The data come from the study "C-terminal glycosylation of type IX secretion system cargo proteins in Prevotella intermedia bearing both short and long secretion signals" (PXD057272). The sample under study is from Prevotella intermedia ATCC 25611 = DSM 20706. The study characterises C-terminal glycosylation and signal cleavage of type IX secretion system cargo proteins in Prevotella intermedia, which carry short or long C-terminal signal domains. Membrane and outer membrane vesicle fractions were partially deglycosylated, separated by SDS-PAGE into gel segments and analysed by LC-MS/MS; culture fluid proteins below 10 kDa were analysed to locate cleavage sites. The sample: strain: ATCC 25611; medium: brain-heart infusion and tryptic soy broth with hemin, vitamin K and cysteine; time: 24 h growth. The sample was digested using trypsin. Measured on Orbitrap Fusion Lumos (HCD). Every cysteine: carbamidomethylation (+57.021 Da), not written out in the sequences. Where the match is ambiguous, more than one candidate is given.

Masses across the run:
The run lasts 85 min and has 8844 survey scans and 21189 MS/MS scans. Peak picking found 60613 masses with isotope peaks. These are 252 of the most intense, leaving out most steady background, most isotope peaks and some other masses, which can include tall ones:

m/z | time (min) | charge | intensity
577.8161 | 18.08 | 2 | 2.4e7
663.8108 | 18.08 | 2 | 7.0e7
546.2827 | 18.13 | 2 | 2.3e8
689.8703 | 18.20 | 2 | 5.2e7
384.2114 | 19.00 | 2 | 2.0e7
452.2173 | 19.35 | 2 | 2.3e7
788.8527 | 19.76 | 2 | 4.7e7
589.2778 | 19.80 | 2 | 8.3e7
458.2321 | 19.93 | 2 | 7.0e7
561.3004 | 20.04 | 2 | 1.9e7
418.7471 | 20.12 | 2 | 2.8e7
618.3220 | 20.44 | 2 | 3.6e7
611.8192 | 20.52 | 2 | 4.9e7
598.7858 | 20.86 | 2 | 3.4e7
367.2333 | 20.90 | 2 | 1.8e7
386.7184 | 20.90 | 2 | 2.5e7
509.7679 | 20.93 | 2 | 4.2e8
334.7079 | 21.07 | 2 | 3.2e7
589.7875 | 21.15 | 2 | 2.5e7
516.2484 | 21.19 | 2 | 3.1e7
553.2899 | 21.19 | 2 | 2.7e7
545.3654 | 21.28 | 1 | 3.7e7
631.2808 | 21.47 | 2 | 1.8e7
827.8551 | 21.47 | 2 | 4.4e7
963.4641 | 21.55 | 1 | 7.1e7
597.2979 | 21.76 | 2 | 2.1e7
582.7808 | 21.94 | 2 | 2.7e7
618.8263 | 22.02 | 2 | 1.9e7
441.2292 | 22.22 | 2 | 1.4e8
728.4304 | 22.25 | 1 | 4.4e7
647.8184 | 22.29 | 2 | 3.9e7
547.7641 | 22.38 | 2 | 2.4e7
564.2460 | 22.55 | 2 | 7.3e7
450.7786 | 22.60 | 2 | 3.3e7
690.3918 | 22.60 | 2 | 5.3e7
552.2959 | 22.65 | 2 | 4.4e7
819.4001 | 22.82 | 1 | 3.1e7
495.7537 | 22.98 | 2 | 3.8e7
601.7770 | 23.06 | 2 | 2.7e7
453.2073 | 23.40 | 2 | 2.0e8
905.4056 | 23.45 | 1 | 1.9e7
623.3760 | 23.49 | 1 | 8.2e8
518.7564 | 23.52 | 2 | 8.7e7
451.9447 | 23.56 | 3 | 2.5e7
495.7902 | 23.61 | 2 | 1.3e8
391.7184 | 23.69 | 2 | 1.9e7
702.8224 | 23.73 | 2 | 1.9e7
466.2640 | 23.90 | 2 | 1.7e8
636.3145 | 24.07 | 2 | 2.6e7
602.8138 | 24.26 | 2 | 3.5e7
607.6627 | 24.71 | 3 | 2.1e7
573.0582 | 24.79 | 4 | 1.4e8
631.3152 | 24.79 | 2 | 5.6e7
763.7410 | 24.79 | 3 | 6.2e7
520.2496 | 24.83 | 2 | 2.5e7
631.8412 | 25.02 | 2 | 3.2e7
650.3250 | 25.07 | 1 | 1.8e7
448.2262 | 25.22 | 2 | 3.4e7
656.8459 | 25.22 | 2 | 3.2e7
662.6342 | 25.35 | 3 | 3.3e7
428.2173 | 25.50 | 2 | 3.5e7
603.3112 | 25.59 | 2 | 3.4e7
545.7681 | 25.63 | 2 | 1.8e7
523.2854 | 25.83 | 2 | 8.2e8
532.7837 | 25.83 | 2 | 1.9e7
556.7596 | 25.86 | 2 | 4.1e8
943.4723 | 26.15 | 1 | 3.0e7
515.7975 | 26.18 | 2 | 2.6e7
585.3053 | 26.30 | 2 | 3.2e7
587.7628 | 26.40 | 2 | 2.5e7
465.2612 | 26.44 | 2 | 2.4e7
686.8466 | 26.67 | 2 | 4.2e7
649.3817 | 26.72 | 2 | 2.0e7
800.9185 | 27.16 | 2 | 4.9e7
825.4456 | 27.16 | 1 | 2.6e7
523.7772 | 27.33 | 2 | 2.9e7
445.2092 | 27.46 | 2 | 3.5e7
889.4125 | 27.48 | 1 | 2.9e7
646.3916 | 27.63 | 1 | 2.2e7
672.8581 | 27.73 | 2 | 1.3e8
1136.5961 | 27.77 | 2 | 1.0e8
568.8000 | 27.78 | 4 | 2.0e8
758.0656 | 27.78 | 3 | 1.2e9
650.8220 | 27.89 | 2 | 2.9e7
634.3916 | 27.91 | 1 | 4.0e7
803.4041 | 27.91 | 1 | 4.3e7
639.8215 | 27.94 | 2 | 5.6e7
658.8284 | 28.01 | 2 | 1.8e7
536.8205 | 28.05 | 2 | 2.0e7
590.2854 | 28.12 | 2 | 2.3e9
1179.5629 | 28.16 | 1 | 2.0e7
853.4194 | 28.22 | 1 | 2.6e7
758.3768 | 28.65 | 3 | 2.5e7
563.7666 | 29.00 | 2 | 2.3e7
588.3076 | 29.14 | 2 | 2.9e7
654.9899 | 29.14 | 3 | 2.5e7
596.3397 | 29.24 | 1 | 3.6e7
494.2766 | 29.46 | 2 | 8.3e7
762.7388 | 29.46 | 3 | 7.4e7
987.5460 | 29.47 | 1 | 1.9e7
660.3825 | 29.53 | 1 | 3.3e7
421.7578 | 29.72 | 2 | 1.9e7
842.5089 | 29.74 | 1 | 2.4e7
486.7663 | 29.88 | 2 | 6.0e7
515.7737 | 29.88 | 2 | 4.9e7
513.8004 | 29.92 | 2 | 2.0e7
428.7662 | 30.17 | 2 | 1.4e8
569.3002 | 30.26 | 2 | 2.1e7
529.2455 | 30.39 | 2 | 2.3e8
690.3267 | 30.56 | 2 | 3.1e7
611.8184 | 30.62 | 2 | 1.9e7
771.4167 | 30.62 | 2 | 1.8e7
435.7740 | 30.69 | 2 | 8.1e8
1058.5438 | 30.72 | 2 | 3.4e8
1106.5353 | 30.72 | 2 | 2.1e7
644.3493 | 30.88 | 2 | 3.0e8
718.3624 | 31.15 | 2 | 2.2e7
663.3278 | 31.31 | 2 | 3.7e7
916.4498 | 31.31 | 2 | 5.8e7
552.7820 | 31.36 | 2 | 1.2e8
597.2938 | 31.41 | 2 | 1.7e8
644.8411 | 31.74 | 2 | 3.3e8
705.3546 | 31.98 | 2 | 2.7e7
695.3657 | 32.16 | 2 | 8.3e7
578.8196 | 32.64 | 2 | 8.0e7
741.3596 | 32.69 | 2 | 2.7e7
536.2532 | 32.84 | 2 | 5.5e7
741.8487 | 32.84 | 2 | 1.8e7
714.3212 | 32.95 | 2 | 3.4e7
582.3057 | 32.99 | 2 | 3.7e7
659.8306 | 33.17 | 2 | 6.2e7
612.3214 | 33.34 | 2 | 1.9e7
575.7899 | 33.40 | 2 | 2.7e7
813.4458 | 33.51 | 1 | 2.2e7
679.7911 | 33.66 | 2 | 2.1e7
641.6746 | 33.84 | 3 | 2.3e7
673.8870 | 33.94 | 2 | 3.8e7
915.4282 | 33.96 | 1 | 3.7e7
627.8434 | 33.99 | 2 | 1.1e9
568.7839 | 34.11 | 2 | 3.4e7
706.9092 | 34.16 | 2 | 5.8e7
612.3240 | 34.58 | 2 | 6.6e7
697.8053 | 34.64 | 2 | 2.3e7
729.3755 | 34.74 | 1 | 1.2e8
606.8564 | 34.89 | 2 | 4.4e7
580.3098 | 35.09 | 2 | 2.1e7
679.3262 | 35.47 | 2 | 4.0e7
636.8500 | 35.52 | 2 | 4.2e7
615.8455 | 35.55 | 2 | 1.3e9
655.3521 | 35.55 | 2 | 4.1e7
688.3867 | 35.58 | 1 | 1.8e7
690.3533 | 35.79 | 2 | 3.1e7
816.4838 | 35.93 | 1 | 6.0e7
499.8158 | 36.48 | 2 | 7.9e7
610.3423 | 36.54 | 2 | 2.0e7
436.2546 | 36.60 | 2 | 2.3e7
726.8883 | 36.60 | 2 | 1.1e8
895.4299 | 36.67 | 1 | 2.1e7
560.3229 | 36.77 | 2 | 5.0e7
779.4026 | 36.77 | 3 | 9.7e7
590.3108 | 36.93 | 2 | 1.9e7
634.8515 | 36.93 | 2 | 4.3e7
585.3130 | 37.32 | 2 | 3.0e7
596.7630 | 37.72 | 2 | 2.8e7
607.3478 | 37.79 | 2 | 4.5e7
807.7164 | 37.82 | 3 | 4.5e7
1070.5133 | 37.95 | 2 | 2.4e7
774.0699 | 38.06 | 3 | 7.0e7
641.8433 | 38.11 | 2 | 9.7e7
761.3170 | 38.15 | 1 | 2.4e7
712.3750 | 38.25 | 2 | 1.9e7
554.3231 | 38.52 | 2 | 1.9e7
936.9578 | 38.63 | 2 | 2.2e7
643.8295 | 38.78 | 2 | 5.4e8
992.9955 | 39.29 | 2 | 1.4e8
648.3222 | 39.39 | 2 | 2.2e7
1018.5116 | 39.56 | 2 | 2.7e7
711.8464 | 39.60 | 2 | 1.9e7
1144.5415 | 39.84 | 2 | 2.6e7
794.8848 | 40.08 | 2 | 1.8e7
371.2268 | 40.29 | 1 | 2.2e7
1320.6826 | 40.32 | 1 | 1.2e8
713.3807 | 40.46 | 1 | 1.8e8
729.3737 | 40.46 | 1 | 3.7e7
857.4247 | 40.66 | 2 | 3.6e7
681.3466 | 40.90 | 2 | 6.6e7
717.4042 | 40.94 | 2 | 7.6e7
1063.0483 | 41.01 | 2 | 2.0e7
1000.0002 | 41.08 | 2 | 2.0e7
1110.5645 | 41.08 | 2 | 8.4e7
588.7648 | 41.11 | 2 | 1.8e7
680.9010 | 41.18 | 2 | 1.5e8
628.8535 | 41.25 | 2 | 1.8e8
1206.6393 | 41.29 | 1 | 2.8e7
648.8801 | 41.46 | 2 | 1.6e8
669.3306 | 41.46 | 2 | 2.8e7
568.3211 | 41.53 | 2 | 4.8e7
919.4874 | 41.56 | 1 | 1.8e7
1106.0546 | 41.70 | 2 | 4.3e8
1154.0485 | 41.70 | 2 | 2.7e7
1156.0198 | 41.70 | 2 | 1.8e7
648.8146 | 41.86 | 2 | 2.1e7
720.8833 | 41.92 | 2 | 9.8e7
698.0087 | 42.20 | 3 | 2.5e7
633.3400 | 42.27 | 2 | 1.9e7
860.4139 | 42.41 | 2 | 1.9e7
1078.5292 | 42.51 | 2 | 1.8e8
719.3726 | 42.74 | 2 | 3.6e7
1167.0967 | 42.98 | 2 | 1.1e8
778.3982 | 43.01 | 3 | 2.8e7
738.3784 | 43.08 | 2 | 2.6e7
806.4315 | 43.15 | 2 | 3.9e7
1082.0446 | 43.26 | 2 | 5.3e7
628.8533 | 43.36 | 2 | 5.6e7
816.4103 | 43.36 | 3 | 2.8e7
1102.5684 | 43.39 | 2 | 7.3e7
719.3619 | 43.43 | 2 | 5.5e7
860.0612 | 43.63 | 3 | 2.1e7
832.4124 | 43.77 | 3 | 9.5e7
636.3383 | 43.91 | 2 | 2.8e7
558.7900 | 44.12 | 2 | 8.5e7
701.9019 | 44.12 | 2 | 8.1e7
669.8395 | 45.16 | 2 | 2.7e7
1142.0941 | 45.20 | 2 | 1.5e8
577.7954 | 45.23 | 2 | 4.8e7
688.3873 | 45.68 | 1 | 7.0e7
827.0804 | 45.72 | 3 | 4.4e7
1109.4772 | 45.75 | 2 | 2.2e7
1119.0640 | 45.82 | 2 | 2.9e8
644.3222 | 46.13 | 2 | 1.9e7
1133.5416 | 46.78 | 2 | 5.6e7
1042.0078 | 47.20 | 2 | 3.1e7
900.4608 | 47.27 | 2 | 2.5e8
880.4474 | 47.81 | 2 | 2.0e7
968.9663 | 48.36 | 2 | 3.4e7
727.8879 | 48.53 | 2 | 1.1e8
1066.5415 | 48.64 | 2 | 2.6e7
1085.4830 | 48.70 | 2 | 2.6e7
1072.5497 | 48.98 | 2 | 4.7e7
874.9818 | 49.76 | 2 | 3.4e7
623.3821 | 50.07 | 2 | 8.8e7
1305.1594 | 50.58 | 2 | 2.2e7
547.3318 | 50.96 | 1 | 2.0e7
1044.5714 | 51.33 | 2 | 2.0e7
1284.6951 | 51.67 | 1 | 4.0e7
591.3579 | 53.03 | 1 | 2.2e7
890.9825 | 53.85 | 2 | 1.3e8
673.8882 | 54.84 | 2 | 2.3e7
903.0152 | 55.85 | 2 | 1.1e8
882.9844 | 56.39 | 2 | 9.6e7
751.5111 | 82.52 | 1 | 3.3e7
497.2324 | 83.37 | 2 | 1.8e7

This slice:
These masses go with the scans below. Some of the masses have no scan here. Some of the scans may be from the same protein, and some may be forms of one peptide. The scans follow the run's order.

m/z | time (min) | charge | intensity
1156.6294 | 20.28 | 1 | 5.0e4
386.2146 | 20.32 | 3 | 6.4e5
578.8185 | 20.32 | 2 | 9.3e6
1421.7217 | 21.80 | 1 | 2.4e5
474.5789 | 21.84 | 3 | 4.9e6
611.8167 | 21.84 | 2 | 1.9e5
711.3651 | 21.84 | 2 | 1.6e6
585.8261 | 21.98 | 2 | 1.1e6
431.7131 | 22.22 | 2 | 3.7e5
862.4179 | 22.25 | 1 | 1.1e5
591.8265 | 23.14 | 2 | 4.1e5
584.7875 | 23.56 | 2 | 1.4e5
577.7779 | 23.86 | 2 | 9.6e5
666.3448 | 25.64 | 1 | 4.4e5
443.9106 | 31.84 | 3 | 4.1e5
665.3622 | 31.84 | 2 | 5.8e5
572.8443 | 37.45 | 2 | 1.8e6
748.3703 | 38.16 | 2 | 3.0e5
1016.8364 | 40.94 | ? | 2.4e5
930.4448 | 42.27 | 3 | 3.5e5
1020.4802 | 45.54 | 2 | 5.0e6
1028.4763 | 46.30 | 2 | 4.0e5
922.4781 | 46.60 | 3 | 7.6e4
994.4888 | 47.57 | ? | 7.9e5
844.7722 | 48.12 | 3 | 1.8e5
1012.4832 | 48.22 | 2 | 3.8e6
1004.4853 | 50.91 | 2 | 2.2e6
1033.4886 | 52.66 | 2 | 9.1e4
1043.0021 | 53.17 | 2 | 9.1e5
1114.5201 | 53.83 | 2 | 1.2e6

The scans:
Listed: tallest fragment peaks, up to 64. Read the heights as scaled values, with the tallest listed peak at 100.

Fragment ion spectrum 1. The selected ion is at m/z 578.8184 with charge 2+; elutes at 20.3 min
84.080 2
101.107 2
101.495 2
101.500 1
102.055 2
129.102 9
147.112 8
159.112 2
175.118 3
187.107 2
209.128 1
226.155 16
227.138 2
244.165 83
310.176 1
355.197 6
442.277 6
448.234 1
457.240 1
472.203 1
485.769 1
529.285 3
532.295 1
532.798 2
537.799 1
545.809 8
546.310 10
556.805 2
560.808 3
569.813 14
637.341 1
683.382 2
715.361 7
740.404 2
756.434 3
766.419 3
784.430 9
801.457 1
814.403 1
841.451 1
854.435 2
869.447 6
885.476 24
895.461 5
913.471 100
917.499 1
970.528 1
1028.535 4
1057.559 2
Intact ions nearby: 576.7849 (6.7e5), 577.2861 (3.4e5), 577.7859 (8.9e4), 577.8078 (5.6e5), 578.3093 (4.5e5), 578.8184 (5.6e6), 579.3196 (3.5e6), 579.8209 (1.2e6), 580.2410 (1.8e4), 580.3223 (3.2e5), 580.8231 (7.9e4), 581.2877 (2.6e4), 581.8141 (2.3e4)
Explained peaks: y1 +K 147.11; y2 +P 244.17; y7 715.36; y9 +VR 970.53; y9^2 485.77; y10 +S 1057.56; y10^2 529.29; b2 +VS 187.11; b4 +VR 442.28; b7 +PSG 683.38; b8 +T 784.43; b9 +E 913.47; b9^2 457.24; y1-H2O 129.10; y2-H2O 226.16; y2-NH3 227.14; y3-H2O 355.20; y8-NH3 854.44; b8-H2O 766.42; b9-H2O 895.46; b9-H2O^2 448.23; a2 159.11; a8 756.43; a9 885.48; precursor-H2O^2 569.81; int. PSGTE 472.20; K-NH3 immonium 84.08; K immonium 101.11; E immonium 102.06
Peptide: VSVRPSGTEPK
P(correct): 99%

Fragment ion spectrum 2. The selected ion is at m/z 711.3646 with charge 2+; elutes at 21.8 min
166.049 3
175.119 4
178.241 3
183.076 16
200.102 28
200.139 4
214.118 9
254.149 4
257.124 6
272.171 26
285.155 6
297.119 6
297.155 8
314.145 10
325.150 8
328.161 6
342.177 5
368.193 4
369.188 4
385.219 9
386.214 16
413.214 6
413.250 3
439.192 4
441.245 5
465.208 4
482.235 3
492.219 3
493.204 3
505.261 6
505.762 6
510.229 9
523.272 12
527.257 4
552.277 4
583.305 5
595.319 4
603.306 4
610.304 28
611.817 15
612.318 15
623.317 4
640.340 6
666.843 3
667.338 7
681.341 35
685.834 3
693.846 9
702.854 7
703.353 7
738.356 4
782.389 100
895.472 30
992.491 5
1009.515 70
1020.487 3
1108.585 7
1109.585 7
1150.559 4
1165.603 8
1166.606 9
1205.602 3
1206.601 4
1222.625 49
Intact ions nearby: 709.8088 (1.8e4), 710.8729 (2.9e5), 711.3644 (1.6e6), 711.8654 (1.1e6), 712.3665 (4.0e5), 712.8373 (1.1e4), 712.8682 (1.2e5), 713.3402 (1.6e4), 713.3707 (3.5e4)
Explained peaks: y1 +R 175.12; y2 +P 272.17; y3 +N 386.21; y4 +H 523.27; y5 +S 610.30; y6 +A 681.34; y7 +T 782.39; y8 +I 895.47; y9 +N 1009.52; y9^2 505.26; y10 +V 1108.59; y11 +G 1165.60; y11^2 583.31; y12 +G 1222.63; y12^2 611.82; b2 +AQ 200.10; b3 +G 257.12; b4 +G 314.15; b5 +V 413.21; b6 +N 527.26; b7 +I 640.34; b12 1150.56; y3-NH3 369.19; y9-NH3 992.49; y12-NH3 1205.60; y12-NH3^2 603.31; y13-H2O^2 666.84; y13-NH3^2 667.34; b2-NH3 183.08; b4-NH3 297.12; b6-NH3 510.23; b7-NH3 623.32; a5 385.22; precursor-NH3^2 702.85; int. VN 214.12; int. GGVN 328.16; int. QGGV 342.18; y9^2+i 505.76; y12^2+i 612.32; precursor-NH3^2+i 703.35; y10+i 1109.59; y11+i 1166.61; y12-NH3+i 1206.60
Peptide: AQGGVNITASHNPR
P(correct): 99%

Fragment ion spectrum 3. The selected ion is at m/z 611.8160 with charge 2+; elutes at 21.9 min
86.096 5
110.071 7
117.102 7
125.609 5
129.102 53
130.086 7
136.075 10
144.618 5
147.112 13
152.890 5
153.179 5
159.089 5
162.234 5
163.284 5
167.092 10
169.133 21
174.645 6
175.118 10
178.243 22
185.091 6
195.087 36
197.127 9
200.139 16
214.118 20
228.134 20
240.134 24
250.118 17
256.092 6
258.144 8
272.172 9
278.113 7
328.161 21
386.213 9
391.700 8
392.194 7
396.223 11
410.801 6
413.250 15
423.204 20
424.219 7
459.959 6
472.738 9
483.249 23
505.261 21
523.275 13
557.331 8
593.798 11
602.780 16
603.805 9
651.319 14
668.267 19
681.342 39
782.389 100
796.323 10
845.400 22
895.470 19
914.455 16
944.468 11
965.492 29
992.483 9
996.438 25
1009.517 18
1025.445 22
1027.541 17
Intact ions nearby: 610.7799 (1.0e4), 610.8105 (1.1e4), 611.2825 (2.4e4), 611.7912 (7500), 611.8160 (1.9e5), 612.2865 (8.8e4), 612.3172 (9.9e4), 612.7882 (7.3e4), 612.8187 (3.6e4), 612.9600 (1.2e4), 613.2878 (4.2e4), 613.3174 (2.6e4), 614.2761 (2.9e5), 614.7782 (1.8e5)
Against scan 2, this peptide measures about 199.10 Da lighter. The two peak together, so the shorter may have broken off the longer in the ion source. Recurring here: scan 2's y2, y3, y4, y6, y7, y8, y9 and y9^2. Shifted by that mass: that scan's b5 to 214.12 (b3 here), b6 to 328.16 (b4 here).
Explained peaks: y1 +R 175.12; y2 +P 272.17; y3 +N 386.21; y4 +H 523.28; y6 +AS 681.34; y7 +T 782.39; y7^2 391.70; y8 +I 895.47; y9 +N 1009.52; y9^2 505.26; b3 +GGV 214.12; b4 +N 328.16; y9-NH3 992.48; b5-NH3 424.22; L/I immonium 86.10; H immonium 110.07
Peptide: GGVNITASHNPR
P(correct): 99%

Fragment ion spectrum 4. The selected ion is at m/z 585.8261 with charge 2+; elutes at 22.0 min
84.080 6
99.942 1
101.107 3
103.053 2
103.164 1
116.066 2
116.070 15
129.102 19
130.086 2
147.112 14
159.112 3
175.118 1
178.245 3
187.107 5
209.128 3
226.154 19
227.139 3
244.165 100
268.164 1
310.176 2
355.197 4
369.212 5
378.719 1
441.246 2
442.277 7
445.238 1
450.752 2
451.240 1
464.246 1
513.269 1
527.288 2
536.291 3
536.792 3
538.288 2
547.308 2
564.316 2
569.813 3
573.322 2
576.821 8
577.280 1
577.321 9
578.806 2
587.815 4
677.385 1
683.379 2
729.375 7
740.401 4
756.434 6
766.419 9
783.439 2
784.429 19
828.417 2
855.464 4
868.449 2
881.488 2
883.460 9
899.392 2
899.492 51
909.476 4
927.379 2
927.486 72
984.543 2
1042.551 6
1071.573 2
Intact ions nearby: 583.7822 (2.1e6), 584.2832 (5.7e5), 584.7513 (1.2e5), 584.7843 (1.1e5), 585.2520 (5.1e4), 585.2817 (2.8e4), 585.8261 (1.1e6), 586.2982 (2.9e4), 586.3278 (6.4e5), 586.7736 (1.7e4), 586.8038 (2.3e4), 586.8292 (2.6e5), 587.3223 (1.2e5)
Relative to scan 1, the neutral mass is about 14.02 Da heavier. Shared peaks include that scan's b2, b4, b7, b8, y1 and y2. Shifted by that mass, divided by the ion's charge: that scan's b9 to 927.49, b9^2 to 464.25, y7 to 729.38, y9 to 984.54, y10 to 1071.57.
Explained peaks: y1 +K 147.11; y2 +P 244.17; y7 729.38; y9 +VR 984.54; y10 +S 1071.57; y10^2 536.29; b2 +VS 187.11; b4 +VR 442.28; b7 +PSG 683.38; b8 +T 784.43; b9 +E[Methyl] 927.49; b9^2 464.25; y1-H2O 129.10; y1-NH3 130.09; y2-H2O 226.15; y2-NH3 227.14; y3-H2O 369.21; y8-NH3 868.45; b3-H2O 268.16; b8-H2O 766.42; b9-H2O 909.48; a2 159.11; a8 756.43; a9 899.49; precursor-H2O^2 576.82; K-NH3 immonium 84.08; K immonium 101.11; y10^2+i 536.79; precursor-H2O^2+i 577.32
Peptide: VSVRPSGTE[Methyl]PK
P(correct): 90%

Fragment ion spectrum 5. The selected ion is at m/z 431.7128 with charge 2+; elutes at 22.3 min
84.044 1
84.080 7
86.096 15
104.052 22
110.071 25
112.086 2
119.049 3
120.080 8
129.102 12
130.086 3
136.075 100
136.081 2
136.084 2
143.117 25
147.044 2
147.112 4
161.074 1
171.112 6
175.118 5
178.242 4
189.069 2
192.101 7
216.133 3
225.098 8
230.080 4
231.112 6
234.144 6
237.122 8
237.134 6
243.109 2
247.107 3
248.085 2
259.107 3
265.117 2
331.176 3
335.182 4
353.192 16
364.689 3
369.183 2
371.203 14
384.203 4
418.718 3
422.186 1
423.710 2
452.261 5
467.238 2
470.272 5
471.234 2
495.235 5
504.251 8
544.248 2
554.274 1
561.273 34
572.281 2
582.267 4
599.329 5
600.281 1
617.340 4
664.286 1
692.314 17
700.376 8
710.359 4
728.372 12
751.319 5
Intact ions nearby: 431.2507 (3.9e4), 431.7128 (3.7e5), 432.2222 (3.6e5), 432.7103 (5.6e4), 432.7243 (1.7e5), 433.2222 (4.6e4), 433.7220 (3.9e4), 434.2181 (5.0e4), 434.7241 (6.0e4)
Explained peaks: y1 +R 175.12; y5 504.25; y6 +G 561.27; y7 +M 692.31; b2 +GI 171.11; y6-NH3 544.25; a2 143.12; L/I immonium 86.10; M immonium 104.05; R-NH3 immonium 112.09
Peptide: GIMGAGSNR
P(correct): 95%

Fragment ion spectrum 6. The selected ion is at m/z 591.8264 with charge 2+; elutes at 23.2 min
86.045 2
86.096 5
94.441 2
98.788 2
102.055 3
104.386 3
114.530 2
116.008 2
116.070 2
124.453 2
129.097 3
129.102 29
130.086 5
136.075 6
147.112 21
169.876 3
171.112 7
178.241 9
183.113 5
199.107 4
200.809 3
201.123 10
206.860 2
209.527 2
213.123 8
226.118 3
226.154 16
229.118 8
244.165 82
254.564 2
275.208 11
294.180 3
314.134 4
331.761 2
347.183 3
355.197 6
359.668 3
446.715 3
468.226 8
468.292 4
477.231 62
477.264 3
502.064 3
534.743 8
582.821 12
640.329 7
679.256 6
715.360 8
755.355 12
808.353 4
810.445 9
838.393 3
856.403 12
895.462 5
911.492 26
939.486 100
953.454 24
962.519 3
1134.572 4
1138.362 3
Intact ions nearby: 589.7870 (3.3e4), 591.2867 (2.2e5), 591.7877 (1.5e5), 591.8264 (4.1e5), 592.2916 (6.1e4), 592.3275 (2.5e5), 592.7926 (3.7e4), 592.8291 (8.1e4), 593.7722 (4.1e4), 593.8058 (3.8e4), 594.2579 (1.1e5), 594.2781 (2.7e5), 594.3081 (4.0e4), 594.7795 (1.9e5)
Compared with scan 1, this peptide measures about 26.02 Da heavier. The peaks in common include that scan's y1, y2 and y7. Moved by the same mass: scan 1's b2 to 213.12, b4 to 468.29, b8 to 810.45, b9 to 939.49.
Explained peaks: y1 +K 147.11; y2 +P 244.17; y7 715.36; b2 +[Delta:H(2)C(2)]-VS 213.12; b4 +VR 468.29; b8 810.45; b9 +E 939.49; y1-H2O 129.10; y1-NH3 130.09; y2-H2O 226.15; y3-H2O 355.20; b3-H2O 294.18; a9 911.49; precursor-H2O^2 582.82; E immonium 102.06
Peptide: [Delta:H(2)C(2)]-VSVRPSGTEPK
P(correct): 85%

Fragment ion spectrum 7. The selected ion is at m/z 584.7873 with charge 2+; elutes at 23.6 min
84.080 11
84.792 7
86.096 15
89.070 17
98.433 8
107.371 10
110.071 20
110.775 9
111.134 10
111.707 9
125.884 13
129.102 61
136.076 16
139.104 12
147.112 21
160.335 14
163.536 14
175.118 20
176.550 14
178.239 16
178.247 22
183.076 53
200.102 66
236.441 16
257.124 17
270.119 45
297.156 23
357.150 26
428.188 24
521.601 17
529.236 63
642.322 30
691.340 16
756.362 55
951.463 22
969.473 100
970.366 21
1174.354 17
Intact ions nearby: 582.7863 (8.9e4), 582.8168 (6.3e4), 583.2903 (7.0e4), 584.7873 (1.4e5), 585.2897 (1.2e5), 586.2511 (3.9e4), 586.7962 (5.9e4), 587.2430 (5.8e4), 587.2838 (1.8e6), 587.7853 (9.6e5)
Compared with scan 2, this peptide measures about 253.15 Da lighter. Recurring here: that scan's b2 and b3. Moved by the same mass: that scan's y4 to 270.12 (y2 here), y5 to 357.15 (y3 here), y6 to 428.19 (y4 here), y7 to 529.24 (y5 here), y8 to 642.32 (y6 here).
Explained peaks: y2 +HN 270.12; y3 +S 357.15; y4 +A 428.19; y5 +T 529.24; y6 +I 642.32; y7 +N 756.36; y10 +GGV 969.47; b2 +AQ 200.10; b3 +G 257.12; y10-H2O 951.46; b2-NH3 183.08; L/I immonium 86.10; H immonium 110.07
Peptide: AQGGVNITASHN
P(correct): 99%

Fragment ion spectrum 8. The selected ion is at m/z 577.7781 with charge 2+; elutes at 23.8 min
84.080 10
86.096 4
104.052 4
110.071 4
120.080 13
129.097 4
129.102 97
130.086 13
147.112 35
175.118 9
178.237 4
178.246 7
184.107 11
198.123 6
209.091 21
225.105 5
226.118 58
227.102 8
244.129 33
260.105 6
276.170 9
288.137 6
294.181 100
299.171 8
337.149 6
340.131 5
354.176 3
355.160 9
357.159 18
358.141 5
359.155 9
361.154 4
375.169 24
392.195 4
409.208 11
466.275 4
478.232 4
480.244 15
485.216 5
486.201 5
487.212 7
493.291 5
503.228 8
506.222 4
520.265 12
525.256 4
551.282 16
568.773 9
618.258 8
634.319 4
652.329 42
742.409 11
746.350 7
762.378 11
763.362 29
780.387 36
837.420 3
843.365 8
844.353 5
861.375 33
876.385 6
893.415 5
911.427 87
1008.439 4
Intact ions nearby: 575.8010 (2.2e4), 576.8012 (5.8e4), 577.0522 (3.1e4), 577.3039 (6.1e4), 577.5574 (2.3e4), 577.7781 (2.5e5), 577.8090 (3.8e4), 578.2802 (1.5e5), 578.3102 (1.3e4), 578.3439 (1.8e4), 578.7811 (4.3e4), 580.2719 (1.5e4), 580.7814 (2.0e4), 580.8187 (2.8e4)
Explained peaks: y1 +K 147.11; y2 +F 294.18; y3 +D 409.21; y4 +A 480.24; y5 +A 551.28; y6 +T 652.33; y7 +Q 780.39; y8 +M 911.43; y9^2 +K 520.27; b2 +DK 244.13; b3 +M 375.17; b4 +Q 503.23; b7 +TAA 746.35; b8 +D 861.38; b9 +F 1008.44; y1-H2O 129.10; y1-NH3 130.09; y2-H2O 276.17; y6-H2O 634.32; y7-H2O 762.38; y7-NH3 763.36; y8-H2O 893.42; b2-H2O 226.12; b2-NH3 227.10; b3-H2O 357.16; b3-NH3 358.14; b4-H2O 485.22; b4-NH3 486.20; b8-H2O 843.37; b8-NH3 844.35; precursor-H2O^2 568.77; int. MQ 260.11; int. TAAD 359.16; int. MQT 361.15; K-NH3 immonium 84.08; M immonium 104.05; F immonium 120.08
Peptide: DKMQTAADFK
P(correct): 99%

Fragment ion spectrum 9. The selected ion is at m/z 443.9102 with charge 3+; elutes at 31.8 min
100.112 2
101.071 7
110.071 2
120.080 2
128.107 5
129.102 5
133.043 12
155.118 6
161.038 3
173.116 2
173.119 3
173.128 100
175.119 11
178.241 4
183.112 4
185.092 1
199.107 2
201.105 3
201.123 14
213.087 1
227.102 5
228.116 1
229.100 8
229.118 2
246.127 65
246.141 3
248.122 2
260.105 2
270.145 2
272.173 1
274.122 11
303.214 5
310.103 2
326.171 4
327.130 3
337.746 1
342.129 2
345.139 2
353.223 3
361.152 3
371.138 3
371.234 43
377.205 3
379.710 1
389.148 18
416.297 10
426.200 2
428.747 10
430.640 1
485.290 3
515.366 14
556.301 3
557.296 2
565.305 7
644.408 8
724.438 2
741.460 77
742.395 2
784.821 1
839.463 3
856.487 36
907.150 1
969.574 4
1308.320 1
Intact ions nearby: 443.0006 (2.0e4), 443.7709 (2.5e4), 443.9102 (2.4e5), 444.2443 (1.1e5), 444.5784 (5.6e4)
Explained peaks: y1 +R 175.12; y2 +K 303.21; y3 +I 416.30; y4 +V 515.37; y5 +E 644.41; y6 +P 741.46; y6^2 371.23; y7 +D 856.49; y7^2 428.75; y8 +I 969.57; y8^2 485.29; y9^2 +C 565.31; y9^3 377.21; b2 +TV 201.12; b3 +C 361.15; y6-NH3 724.44; y7-NH3 839.46; y9-H2O^2 556.30; b2-H2O 183.11; a2 173.13; int. DP-CO 185.09; int. PE-CO 199.11; int. DP 213.09; int. PE 227.10; int. ID 229.12; int. CI-CO 246.13; int. VC 260.11; int. CI 274.12; int. IDP 326.17; int. DPE 342.13; int. CID 389.15; C(cam) immonium 133.04
Peptide: TVCIDPEVIKR
P(correct): 99%

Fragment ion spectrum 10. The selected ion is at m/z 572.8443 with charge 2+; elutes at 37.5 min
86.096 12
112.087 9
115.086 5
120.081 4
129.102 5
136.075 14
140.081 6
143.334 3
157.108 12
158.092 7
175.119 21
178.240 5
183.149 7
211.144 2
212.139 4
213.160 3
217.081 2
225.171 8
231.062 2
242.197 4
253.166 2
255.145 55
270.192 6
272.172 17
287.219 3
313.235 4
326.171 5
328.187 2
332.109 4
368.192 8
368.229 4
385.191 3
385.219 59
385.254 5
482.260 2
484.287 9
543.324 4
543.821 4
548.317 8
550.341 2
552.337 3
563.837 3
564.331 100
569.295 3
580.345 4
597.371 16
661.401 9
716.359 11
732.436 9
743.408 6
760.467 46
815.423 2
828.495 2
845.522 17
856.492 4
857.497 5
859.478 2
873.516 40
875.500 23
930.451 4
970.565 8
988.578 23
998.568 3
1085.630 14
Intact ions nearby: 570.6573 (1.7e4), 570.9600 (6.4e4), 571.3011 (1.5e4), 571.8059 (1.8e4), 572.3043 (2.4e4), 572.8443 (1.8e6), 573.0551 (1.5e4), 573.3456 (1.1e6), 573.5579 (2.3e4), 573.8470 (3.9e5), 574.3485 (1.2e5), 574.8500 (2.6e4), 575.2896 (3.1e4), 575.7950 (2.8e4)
Explained peaks: y1 +R 175.12; y7 875.50; y8 +L 988.58; b2 +RL 270.19; b7 857.50; b8 +L 970.57; y1-H2O 157.11; y1-NH3 158.09; b2-NH3 253.17; a2 242.20; precursor-H2O^2 563.84; precursor-NH3^2 564.33; L/I immonium 86.10; R-NH3 immonium 112.09; F immonium 120.08
Peptide: RLLPETFLR
P(correct): 50%

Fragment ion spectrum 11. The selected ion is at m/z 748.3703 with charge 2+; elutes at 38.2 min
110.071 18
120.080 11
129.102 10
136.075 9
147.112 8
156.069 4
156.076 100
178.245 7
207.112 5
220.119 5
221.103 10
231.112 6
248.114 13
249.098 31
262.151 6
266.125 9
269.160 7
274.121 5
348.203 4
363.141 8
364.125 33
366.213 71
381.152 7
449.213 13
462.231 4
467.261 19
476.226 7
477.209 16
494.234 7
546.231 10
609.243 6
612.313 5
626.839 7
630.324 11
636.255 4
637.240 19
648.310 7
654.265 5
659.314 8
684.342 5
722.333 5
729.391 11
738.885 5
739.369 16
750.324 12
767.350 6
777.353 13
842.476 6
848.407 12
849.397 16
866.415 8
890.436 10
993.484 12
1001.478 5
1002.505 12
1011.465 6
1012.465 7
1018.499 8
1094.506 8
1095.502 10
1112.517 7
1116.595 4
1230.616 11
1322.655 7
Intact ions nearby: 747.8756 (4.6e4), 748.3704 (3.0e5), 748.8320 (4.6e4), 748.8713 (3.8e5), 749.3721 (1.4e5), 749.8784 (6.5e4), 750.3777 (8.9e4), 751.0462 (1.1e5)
Explained peaks: y1 +H 156.08; y2 +L 269.16; y3 +P 366.21; y4 +T 467.26; y5 +Y 630.32; y6 +V 729.39; y7 +I 842.48; y8 +C 1002.51; y10 +DL 1230.62; y11^2 +H 684.34; b2 +QH 266.13; b3 +D 381.15; b4 +L 494.23; b5 +C 654.27; b6 +I 767.35; b7 +V 866.42; y3-H2O 348.20; y5-H2O 612.31; b2-H2O 248.11; b2-NH3 249.10; b3-H2O 363.14; b3-NH3 364.13; b4-H2O 476.23; b4-NH3 477.21; b5-H2O 636.26; b5-NH3 637.24; b6-NH3 750.32; b7-H2O 848.41; b7-NH3 849.40; b8-H2O 1011.47; b9-H2O 1112.52; b11-H2O 1322.66; precursor-H2O^2 739.37; int. LC 274.12; H immonium 110.07; Y immonium 136.08; b8-H2O+i 1012.47
Peptide: QHDLCIVYTPLH
P(correct): 99%

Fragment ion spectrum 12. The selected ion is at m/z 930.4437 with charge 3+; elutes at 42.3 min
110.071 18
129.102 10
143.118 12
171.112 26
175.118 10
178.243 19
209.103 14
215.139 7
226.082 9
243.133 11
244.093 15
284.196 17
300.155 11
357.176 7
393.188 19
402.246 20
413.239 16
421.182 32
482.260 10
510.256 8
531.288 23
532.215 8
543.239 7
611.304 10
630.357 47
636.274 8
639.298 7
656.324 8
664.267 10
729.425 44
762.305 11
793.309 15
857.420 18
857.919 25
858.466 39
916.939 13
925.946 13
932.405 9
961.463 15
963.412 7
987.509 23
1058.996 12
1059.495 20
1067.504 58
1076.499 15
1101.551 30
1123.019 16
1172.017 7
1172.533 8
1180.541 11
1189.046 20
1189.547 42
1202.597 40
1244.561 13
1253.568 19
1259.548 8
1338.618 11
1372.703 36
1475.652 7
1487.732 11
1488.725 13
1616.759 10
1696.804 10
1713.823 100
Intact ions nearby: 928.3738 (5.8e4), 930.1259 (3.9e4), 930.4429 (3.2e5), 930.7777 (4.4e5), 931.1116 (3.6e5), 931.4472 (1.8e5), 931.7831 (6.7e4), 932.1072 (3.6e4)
Explained peaks: y1 +R 175.12; y3 +NL 402.25; y4 +E 531.29; y5 +V 630.36; y6 +V 729.43; y7 +E 858.47; y8 +E 987.51; y9 +N 1101.55; y10 +T 1202.60; y12 +GL 1372.70; y13 +D 1487.73; y14 +E 1616.76; y15 +P 1713.82; y15^2 857.42; y16^2 +H 925.95; y17^2 +A 961.46; y19^2 +PD 1067.50; y21^2 +NE 1189.05; y22^2 +E 1253.57; y24^2 +GI 1338.62; b2 +LG 171.11; b3 +I 284.20; b4 +E 413.24; b6 +NE 656.32; b10 1076.50; y15-NH3 1696.80; y16-H2O^2 916.94; y19-NH3^2 1059.00; y20-H2O^2 1123.02; y21-NH3^2 1180.54; y22-H2O^2 1244.56; b5-NH3 510.26; b6-NH3 639.30; a2 143.12; int. AH 209.10; int. LT 215.14; int. EN-H2O 226.08; int. IE 243.13; int. EN 244.09; int. GIE 300.16; int. IEN 357.18; int. PDAH 421.18; H immonium 110.07; y15^2+i 857.92; y19-NH3^2+i 1059.50; y21^2+i 1189.55; y13+i 1488.73
Peptide: LGIENEPDAHPEDGLTNEEVVENLR
P(correct): 99%

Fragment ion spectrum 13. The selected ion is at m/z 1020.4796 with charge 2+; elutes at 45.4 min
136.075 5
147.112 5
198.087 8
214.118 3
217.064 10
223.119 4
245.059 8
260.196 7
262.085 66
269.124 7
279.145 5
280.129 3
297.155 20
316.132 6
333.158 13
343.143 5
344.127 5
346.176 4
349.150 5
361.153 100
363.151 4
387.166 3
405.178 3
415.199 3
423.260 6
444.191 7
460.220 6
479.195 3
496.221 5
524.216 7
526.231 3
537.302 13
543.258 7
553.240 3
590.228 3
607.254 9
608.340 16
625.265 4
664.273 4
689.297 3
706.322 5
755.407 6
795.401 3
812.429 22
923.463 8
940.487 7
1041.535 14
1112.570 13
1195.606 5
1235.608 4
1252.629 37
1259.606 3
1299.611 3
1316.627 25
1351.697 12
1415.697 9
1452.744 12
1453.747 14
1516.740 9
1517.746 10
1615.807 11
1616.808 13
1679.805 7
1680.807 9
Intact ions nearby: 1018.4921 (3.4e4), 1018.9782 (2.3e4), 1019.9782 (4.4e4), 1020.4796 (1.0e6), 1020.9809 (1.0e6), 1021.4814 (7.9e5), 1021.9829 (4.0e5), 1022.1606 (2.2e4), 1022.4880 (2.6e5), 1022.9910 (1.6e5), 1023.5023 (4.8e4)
Explained peaks: y1 +K 147.11; y2 +L 260.20; y3 +Y 423.26; y4 +N 537.30; y5 +A 608.34; y6 +F 755.41; y7 +G 812.43; y8 +Q 940.49; y9 +T 1041.54; y10 +A 1112.57; y11 +M[Oxidation] 1259.61; y12 +G 1316.63; y13 +V 1415.70; y14 +T 1516.74; y15 +Y 1679.81; b2 +M[Oxidation]N 262.09; b3 +V 361.15; b4 +Y 524.22; b5 +T 625.27; y7-NH3 795.40; y8-NH3 923.46; y11-CH4SO 1195.61; y12-CH4SO 1252.63; y12-NH3 1299.61; y13-CH4SO 1351.70; y14-CH4SO 1452.74; y15-CH4SO 1615.81; b2-CH4SO 198.09; b2-NH3 245.06; b3-CH4SO 297.16; b3-H2O 343.14; b3-NH3 344.13; b4-CH4SO 460.22; b5-H2O 607.25; b6-H2O 706.32; a3 333.16; a4 496.22; int. NV 214.12; int. ANY 349.15; int. TVGM[Oxidation] 405.18; Y immonium 136.08; y14-CH4SO+i 1453.75; y14+i 1517.75; y15-CH4SO+i 1616.81; y15+i 1680.81
Peptide: M[Oxidation]NVYTVGM[Oxidation]ATQGFANYLK
P(correct): 99%

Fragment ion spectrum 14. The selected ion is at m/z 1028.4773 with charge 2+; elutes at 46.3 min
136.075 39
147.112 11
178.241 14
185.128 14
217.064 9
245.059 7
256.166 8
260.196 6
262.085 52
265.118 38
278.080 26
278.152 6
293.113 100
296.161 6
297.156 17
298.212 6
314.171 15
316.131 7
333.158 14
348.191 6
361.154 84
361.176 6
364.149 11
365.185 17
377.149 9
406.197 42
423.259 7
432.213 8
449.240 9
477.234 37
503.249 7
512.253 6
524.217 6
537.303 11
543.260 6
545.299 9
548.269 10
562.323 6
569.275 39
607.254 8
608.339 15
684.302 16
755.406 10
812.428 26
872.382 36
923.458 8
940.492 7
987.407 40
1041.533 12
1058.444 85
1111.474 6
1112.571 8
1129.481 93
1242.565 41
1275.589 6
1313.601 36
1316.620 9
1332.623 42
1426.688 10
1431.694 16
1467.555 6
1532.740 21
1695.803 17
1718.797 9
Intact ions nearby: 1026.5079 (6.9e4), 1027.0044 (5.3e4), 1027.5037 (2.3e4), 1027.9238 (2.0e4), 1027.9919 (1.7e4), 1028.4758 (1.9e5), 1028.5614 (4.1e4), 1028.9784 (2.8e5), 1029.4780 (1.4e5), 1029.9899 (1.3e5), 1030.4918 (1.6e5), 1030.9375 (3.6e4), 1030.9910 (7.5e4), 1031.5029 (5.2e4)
Relative to scan 13, the neutral mass is about 16.00 Da heavier. Shared peaks include scan 13's y3, y4, y5, y6, y7, y8, y9 and y10. Moved by the same mass: that scan's y12 to 1332.62, y13 to 1431.69, y14 to 1532.74, y15 to 1695.80.
Explained peaks: y1 +K 147.11; y2 +L 260.20; y3 +Y 423.26; y4 +N 537.30; y5 +A 608.34; y6 +F 755.41; y7 +G 812.43; y8 +Q 940.49; y9 +T 1041.53; y10 +A 1112.57; y12 +GM[Dioxidation] 1332.62; y13 +V 1431.69; y14 +T 1532.74; y15 +Y 1695.80; b2 +M[Oxidation]N 262.09; b3 +V 361.15; b4 +Y 524.22; y8-NH3 923.46; b2-NH3 245.06; b3-CH4SO 297.16; b5-H2O 607.25; a3 333.16; Y immonium 136.08
Peptide: M[Oxidation]NVYTVGM[Dioxidation]ATQGFANYLK
P(correct): 90%

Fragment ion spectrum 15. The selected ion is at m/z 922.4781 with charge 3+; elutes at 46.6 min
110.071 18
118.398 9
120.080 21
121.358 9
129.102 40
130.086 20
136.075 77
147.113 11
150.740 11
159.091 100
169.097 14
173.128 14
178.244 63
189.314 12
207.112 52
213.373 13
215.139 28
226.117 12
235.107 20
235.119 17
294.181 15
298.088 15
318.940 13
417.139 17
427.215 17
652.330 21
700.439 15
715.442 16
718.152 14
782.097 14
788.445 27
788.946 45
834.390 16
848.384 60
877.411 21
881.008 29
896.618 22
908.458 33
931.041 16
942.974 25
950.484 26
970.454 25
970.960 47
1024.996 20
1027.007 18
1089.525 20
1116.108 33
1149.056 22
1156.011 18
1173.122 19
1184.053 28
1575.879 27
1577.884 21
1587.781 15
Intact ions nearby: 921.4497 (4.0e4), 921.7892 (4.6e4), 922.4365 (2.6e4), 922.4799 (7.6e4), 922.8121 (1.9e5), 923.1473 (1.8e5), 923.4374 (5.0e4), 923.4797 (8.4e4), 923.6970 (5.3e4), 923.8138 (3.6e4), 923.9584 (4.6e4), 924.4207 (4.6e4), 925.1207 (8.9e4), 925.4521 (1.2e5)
Explained peaks: y1 +K 147.11; y6 700.44; y14 1575.88; y14^2 788.45; y22^2 1173.12; b2 +AY 235.11; b15^2 834.39; y1-H2O 129.10; y1-NH3 130.09; b19-NH3^2 1025.00; a2 207.11; int. WDD 417.14; H immonium 110.07; Y immonium 136.08; W immonium 159.09; y14^2+i 788.95
Peptide: AYWDDGAQVLAPHDKGIIDQVNLVK
P(correct): 90%

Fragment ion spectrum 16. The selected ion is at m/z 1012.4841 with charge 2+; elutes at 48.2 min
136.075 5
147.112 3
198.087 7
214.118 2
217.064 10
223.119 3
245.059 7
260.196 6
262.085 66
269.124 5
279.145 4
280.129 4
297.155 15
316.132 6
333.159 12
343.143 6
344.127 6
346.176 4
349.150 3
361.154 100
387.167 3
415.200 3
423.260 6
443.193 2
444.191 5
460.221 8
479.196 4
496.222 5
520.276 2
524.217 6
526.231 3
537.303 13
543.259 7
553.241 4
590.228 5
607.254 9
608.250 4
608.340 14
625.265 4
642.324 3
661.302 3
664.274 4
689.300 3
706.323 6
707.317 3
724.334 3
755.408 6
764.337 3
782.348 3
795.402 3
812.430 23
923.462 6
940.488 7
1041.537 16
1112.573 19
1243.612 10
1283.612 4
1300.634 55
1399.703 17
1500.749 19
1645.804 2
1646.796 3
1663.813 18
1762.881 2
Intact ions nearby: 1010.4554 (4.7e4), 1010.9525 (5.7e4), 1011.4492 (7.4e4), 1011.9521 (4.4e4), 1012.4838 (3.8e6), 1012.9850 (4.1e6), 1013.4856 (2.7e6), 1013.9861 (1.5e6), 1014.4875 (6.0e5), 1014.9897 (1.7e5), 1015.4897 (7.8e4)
Relative to scan 13, this peptide measures about 15.99 Da lighter. The peaks in common include scan 13's y3, y4, y5, y6, y7, y8, y9 and y10. Moved by the same mass: scan 13's y11 to 1243.61, y12 to 1300.63, y13 to 1399.70, y14 to 1500.75, y15 to 1663.81.
Explained peaks: y1 +K 147.11; y2 +L 260.20; y3 +Y 423.26; y4 +N 537.30; y5 +A 608.34; y6 +F 755.41; y7 +G 812.43; y8 +Q 940.49; y9 +T 1041.54; y10 +A 1112.57; y11 +M 1243.61; y12 +G 1300.63; y13 +V 1399.70; y14 +T 1500.75; y15 +Y 1663.81; y16 +V 1762.88; b2 +M[Oxidation]N 262.09; b3 +V 361.15; b4 +Y 524.22; b5 +T 625.27; b6 +V 724.33; y4-NH3 520.28; y7-NH3 795.40; y8-NH3 923.46; y12-NH3 1283.61; y15-H2O 1645.80; y15-NH3 1646.80; b2-CH4SO 198.09; b2-NH3 245.06; b3-CH4SO 297.16; b3-H2O 343.14; b3-NH3 344.13; b4-CH4SO 460.22; b5-H2O 607.25; b6-H2O 706.32; a3 333.16; a4 496.22; int. NV 214.12; int. ANY 349.15; Y immonium 136.08
Peptide: M[Oxidation]NVYTVGMATQGFANYLK
P(correct): 99%

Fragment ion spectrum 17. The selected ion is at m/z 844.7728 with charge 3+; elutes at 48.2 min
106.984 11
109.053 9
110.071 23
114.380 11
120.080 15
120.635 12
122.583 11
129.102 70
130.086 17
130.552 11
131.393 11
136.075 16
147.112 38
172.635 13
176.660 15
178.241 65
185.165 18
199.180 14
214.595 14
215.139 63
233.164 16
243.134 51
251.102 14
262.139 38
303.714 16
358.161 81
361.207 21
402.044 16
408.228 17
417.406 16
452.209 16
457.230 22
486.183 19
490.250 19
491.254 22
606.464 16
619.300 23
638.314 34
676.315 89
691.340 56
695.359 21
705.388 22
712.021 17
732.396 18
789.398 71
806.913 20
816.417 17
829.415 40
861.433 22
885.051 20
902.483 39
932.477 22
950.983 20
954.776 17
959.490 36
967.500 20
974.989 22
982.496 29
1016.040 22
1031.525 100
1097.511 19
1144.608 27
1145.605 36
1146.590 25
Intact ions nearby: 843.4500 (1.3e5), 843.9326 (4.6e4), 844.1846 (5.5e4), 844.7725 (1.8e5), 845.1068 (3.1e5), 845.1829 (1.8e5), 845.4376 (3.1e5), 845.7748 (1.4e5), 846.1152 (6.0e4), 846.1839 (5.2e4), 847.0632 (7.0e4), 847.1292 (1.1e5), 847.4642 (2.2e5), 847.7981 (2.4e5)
Explained peaks: y1 +K 147.11; y2 +D 262.14; y3 +V 361.21; y4 +E 490.25; y6 +GE 676.32; y7 +I 789.40; y8 +I 902.48; y9 +E 1031.53; y10 +I 1144.61; b2 +IE 243.13; b3 +D 358.16; b4 +V 457.23; b6 +KF 732.40; b7 +E 861.43; b11^2 638.31; y1-H2O 129.10; y1-NH3 130.09; b14-H2O^2 806.91; a2 215.14; F immonium 120.08; y10+i 1145.61
Peptide: IEDVKFEGNKDLIEIIGEEVDK
P(correct): 99%

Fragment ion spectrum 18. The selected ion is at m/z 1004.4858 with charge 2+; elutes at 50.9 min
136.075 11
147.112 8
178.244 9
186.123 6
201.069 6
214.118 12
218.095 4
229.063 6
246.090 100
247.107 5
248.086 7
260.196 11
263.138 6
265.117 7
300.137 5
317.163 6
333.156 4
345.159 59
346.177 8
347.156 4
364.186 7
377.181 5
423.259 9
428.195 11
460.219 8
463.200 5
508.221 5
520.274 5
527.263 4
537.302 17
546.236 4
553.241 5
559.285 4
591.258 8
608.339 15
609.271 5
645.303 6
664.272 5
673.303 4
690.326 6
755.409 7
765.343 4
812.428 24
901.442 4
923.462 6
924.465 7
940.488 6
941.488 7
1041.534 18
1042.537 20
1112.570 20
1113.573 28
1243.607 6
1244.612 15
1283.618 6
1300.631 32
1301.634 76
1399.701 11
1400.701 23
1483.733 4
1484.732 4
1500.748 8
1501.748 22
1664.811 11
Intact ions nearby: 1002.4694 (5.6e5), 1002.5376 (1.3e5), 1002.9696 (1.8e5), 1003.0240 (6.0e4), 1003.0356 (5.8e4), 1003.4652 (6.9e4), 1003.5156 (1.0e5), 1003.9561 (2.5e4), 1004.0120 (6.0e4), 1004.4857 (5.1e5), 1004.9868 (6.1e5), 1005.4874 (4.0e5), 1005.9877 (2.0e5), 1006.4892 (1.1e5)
Against scan 16, this peptide measures about 16.00 Da lighter. Recurring here: that scan's y7, y8, y9, y10, y11, y12, y13 and y14. Moved by the same mass: scan 16's b2 to 246.09, b3 to 345.16, b4 to 508.22, b5 to 609.27.
Explained peaks: y1 +K 147.11; y2 +L 260.20; y3 +Y 423.26; y4 +N 537.30; y5 +A 608.34; y6 +F 755.41; y7 +G 812.43; y8 +Q 940.49; y9 +T 1041.53; y10 +A 1112.57; y11 +M 1243.61; y12 +G 1300.63; y13 +V 1399.70; y14 +T 1500.75; b2 +MN 246.09; b3 +V 345.16; b4 +Y 508.22; b5 +T 609.27; y4-NH3 520.27; y8-NH3 923.46; y14-NH3 1483.73; b2-NH3 229.06; b5-H2O 591.26; b6-H2O 690.33; a2 218.10; a3 317.16; int. NV-CO 186.12; int. NV 214.12; int. YT-H2O 247.11; int. VY 263.14; int. YT 265.12; int. QGF 333.16; int. VYT-H2O 346.18; int. VYT 364.19; int. NVY 377.18; Y immonium 136.08; y9+i 1042.54; y10+i 1113.57; y14-NH3+i 1484.73
Peptide: MNVYTVGMATQGFANYLK
P(correct): 99%

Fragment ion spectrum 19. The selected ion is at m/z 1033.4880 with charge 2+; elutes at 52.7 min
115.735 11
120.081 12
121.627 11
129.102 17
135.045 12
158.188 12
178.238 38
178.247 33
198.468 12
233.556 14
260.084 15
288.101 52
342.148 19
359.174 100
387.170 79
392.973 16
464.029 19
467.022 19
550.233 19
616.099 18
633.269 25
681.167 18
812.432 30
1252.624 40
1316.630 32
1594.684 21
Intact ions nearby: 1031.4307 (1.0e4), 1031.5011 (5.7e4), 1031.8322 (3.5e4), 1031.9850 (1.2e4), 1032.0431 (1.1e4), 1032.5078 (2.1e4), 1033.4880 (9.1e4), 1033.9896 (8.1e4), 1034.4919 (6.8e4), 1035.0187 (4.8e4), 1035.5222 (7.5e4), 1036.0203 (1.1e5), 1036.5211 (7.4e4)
Explained peaks: y7 812.43; y12 1316.63; b2 +[Acetyl]-MN 288.10; b3 +V 387.17; b4 +Y 550.23; y1-H2O 129.10; y12-CH4SO 1252.62; b5-H2O 633.27; a3 359.17; F immonium 120.08
Peptide: [Acetyl]-MNVYTVGM[Oxidation]ATQGFANYLK
P(correct): 40%

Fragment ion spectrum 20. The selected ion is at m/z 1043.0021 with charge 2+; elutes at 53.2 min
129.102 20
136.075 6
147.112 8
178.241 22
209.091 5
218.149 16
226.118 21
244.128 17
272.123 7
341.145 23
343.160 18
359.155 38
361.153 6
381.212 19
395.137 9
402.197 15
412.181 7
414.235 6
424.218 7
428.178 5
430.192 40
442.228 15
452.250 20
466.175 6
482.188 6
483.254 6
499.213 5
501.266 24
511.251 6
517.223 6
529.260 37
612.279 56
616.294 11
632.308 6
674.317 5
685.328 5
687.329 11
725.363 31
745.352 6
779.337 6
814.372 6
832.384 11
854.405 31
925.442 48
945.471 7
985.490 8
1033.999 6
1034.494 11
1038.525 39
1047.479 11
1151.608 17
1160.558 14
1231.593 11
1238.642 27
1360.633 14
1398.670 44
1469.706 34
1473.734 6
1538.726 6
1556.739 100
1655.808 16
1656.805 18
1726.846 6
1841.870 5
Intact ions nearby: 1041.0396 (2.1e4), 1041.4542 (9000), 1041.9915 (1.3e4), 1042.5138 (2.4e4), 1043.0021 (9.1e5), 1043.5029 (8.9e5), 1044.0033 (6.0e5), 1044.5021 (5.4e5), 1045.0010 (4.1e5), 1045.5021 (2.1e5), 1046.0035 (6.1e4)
Explained peaks: y1 +K 147.11; y2 +A 218.15; y3 +Y 381.21; y4 +A 452.25; y5 +C 612.28; y6 +I 725.36; y7 +E 854.41; y8 +A 925.44; y9 +L 1038.53; y10 +L 1151.61; y11 +S 1238.64; y12 +C 1398.67; y13 +A 1469.71; y14 +S 1556.74; y15 +V 1655.81; y16 +A 1726.85; y17 +D 1841.87; y18^2 +K 985.49; b2 +DK 244.13; b3 +D 359.16; b4 +A 430.19; b5 +V 529.26; b6 +S 616.29; b7 +A 687.33; b10 +CSL 1047.48; b11 +L 1160.56; b12 +A 1231.59; b13 +E 1360.63; b14 +I 1473.73; y1-H2O 129.10; y14-H2O 1538.73; b2-H2O 226.12; b3-H2O 341.15; b4-H2O 412.18; b5-H2O 511.25; a4 402.20; a5 501.27; precursor-H2O^2 1034.00; precursor-NH3^2 1034.49; int. CSL 361.15; int. CAY 395.14; int. KDAV 414.24; int. CAYA 466.18; Y immonium 136.08; y15+i 1656.81
Peptide: DKDAVSACSLLAEICAYAK
P(correct): 99%

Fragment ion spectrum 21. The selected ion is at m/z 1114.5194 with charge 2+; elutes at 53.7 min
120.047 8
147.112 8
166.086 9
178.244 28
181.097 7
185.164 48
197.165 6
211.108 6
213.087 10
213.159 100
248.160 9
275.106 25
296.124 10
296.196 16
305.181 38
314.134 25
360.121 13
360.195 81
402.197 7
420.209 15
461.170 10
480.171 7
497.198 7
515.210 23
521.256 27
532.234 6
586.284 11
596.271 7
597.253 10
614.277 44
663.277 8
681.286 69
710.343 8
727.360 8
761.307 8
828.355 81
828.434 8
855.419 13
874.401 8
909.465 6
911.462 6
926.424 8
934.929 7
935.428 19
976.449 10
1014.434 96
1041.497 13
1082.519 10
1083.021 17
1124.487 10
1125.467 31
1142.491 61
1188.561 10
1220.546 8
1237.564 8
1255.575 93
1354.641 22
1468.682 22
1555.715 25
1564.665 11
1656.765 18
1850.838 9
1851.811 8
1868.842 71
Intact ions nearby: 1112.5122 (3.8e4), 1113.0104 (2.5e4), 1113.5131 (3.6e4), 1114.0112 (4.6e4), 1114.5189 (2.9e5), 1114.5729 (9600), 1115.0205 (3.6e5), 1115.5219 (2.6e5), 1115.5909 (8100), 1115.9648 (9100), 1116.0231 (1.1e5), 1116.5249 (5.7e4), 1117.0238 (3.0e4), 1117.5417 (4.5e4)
Explained peaks: y1 +K 147.11; y2 +T 248.16; y3 +G 305.18; y4 +D 420.21; y5 +T 521.26; y6 +C 681.29; y7 +F 828.36; y8 +W 1014.43; y9 +Q 1142.49; y10 +L 1255.58; y11 +V 1354.64; y12 +N 1468.68; y13 +S 1555.72; y14 +T 1656.77; y16 +PD 1868.84; y16^2 934.93; b2 +LV 213.16; b3 +M[Oxidation] 360.20; b8 874.40; y4-H2O 402.20; y6-H2O 663.28; y9-H2O 1124.49; y9-NH3 1125.47; y10-H2O 1237.56; y16-H2O 1850.84; y16-NH3 1851.81; b3-CH4SO 296.20; b9-CH4SO 909.47; a2 185.16; precursor-CH4SO^2 1082.52; int. PD 213.09; int. PDT-H2O 296.12; int. PDT 314.13; int. M[Oxidation]PD 360.12; int. M[Oxidation]PDT 461.17; int. PDTSN 515.21; int. PDTSNV 614.28; precursor-CH4SO^2+i 1083.02
Peptide: LVM[Oxidation]PDTSNVLQWFCTDGTK
P(correct): 99%

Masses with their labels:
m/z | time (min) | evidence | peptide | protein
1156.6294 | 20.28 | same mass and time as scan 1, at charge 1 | VSVRPSGTEPK | Phosphoglucomutase (A0AAJ3RIC5)
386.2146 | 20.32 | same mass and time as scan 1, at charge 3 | VSVRPSGTEPK | Phosphoglucomutase (A0AAJ3RIC5)
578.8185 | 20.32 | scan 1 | VSVRPSGTEPK | Phosphoglucomutase (A0AAJ3RIC5)
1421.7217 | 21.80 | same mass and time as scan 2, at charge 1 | AQGGVNITASHNPR | Phosphoglucomutase (A0AAJ3RIC5)
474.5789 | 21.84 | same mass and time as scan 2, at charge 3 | AQGGVNITASHNPR | Phosphoglucomutase (A0AAJ3RIC5)
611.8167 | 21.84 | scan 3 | GGVNITASHNPR | Phosphoglucomutase (A0AAJ3RIC5)
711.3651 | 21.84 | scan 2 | AQGGVNITASHNPR | Phosphoglucomutase (A0AAJ3RIC5)
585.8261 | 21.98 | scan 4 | VSVRPSGTE[Methyl]PK | Phosphoglucomutase (A0AAJ3RIC5)
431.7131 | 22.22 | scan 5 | GIMGAGSNR | Phosphoglucomutase (A0AAJ3RIC5)
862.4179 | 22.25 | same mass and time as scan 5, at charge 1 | GIMGAGSNR | Phosphoglucomutase (A0AAJ3RIC5)
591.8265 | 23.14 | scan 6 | [Delta:H(2)C(2)]-VSVRPSGTEPK | Phosphoglucomutase (A0AAJ3RIC5)
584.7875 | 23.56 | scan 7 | AQGGVNITASHN | Phosphoglucomutase (A0AAJ3RIC5)
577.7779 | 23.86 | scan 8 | DKMQTAADFK | Phosphoglucomutase (A0AAJ3RIC5)
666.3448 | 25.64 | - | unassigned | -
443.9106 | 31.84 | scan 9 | TVCIDPEVIKR | Phosphoglucomutase (A0AAJ3RIC5)
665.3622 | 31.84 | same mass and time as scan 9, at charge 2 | TVCIDPEVIKR | Phosphoglucomutase (A0AAJ3RIC5)
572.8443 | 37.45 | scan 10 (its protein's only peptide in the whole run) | RLLPETFLR (uncertain) | Sodium:proton antiporter (A0A2G9IDN0), if the peptide is right (rests on one peptide)
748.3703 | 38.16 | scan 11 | QHDLCIVYTPLH | Phosphoglucomutase (A0AAJ3RIC5)
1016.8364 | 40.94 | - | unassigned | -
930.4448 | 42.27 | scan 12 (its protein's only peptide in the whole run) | LGIENEPDAHPEDGLTNEEVVENLR | Peptidase M15 (A0A246ERT3) (rests on one peptide)
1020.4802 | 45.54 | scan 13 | M[Oxidation]NVYTVGM[Oxidation]ATQGFANYLK | Phosphoglucomutase (A0AAJ3RIC5)
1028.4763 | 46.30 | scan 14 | M[Oxidation]NVYTVGM[Dioxidation]ATQGFANYLK | Phosphoglucomutase (A0AAJ3RIC5)
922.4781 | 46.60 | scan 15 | AYWDDGAQVLAPHDKGIIDQVNLVK | Phosphoglucomutase (A0AAJ3RIC5)
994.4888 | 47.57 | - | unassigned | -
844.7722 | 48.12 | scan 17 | IEDVKFEGNKDLIEIIGEEVDK | Phosphoglucomutase (A0AAJ3RIC5)
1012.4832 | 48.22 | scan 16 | M[Oxidation]NVYTVGMATQGFANYLK | Phosphoglucomutase (A0AAJ3RIC5)
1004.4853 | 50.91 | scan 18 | MNVYTVGMATQGFANYLK | Phosphoglucomutase (A0AAJ3RIC5)
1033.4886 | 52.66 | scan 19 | [Acetyl]-MNVYTVGM[Oxidation]ATQGFANYLK (only a guess) | Phosphoglucomutase (A0AAJ3RIC5), if the peptide is right
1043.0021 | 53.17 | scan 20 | DKDAVSACSLLAEICAYAK | Phosphoglucomutase (A0AAJ3RIC5)
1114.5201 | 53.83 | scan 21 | LVM[Oxidation]PDTSNVLQWFCTDGTK | Phosphoglucomutase (A0AAJ3RIC5)

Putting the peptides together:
- Scans 1, 2, 3, 4, 5, 6, 7, 8, 9, 11, 13, 14, 15, 16, 17, 18, 20 and 21: 13 peptides of Phosphoglucomutase (CTI16_10805, A0AAJ3RIC5). These scans cover residues 59-85, 145-158, 165-211, 219-241, 417-435, 514-543 and 552-561 of its 581 residues. Scan 19 may belong here too.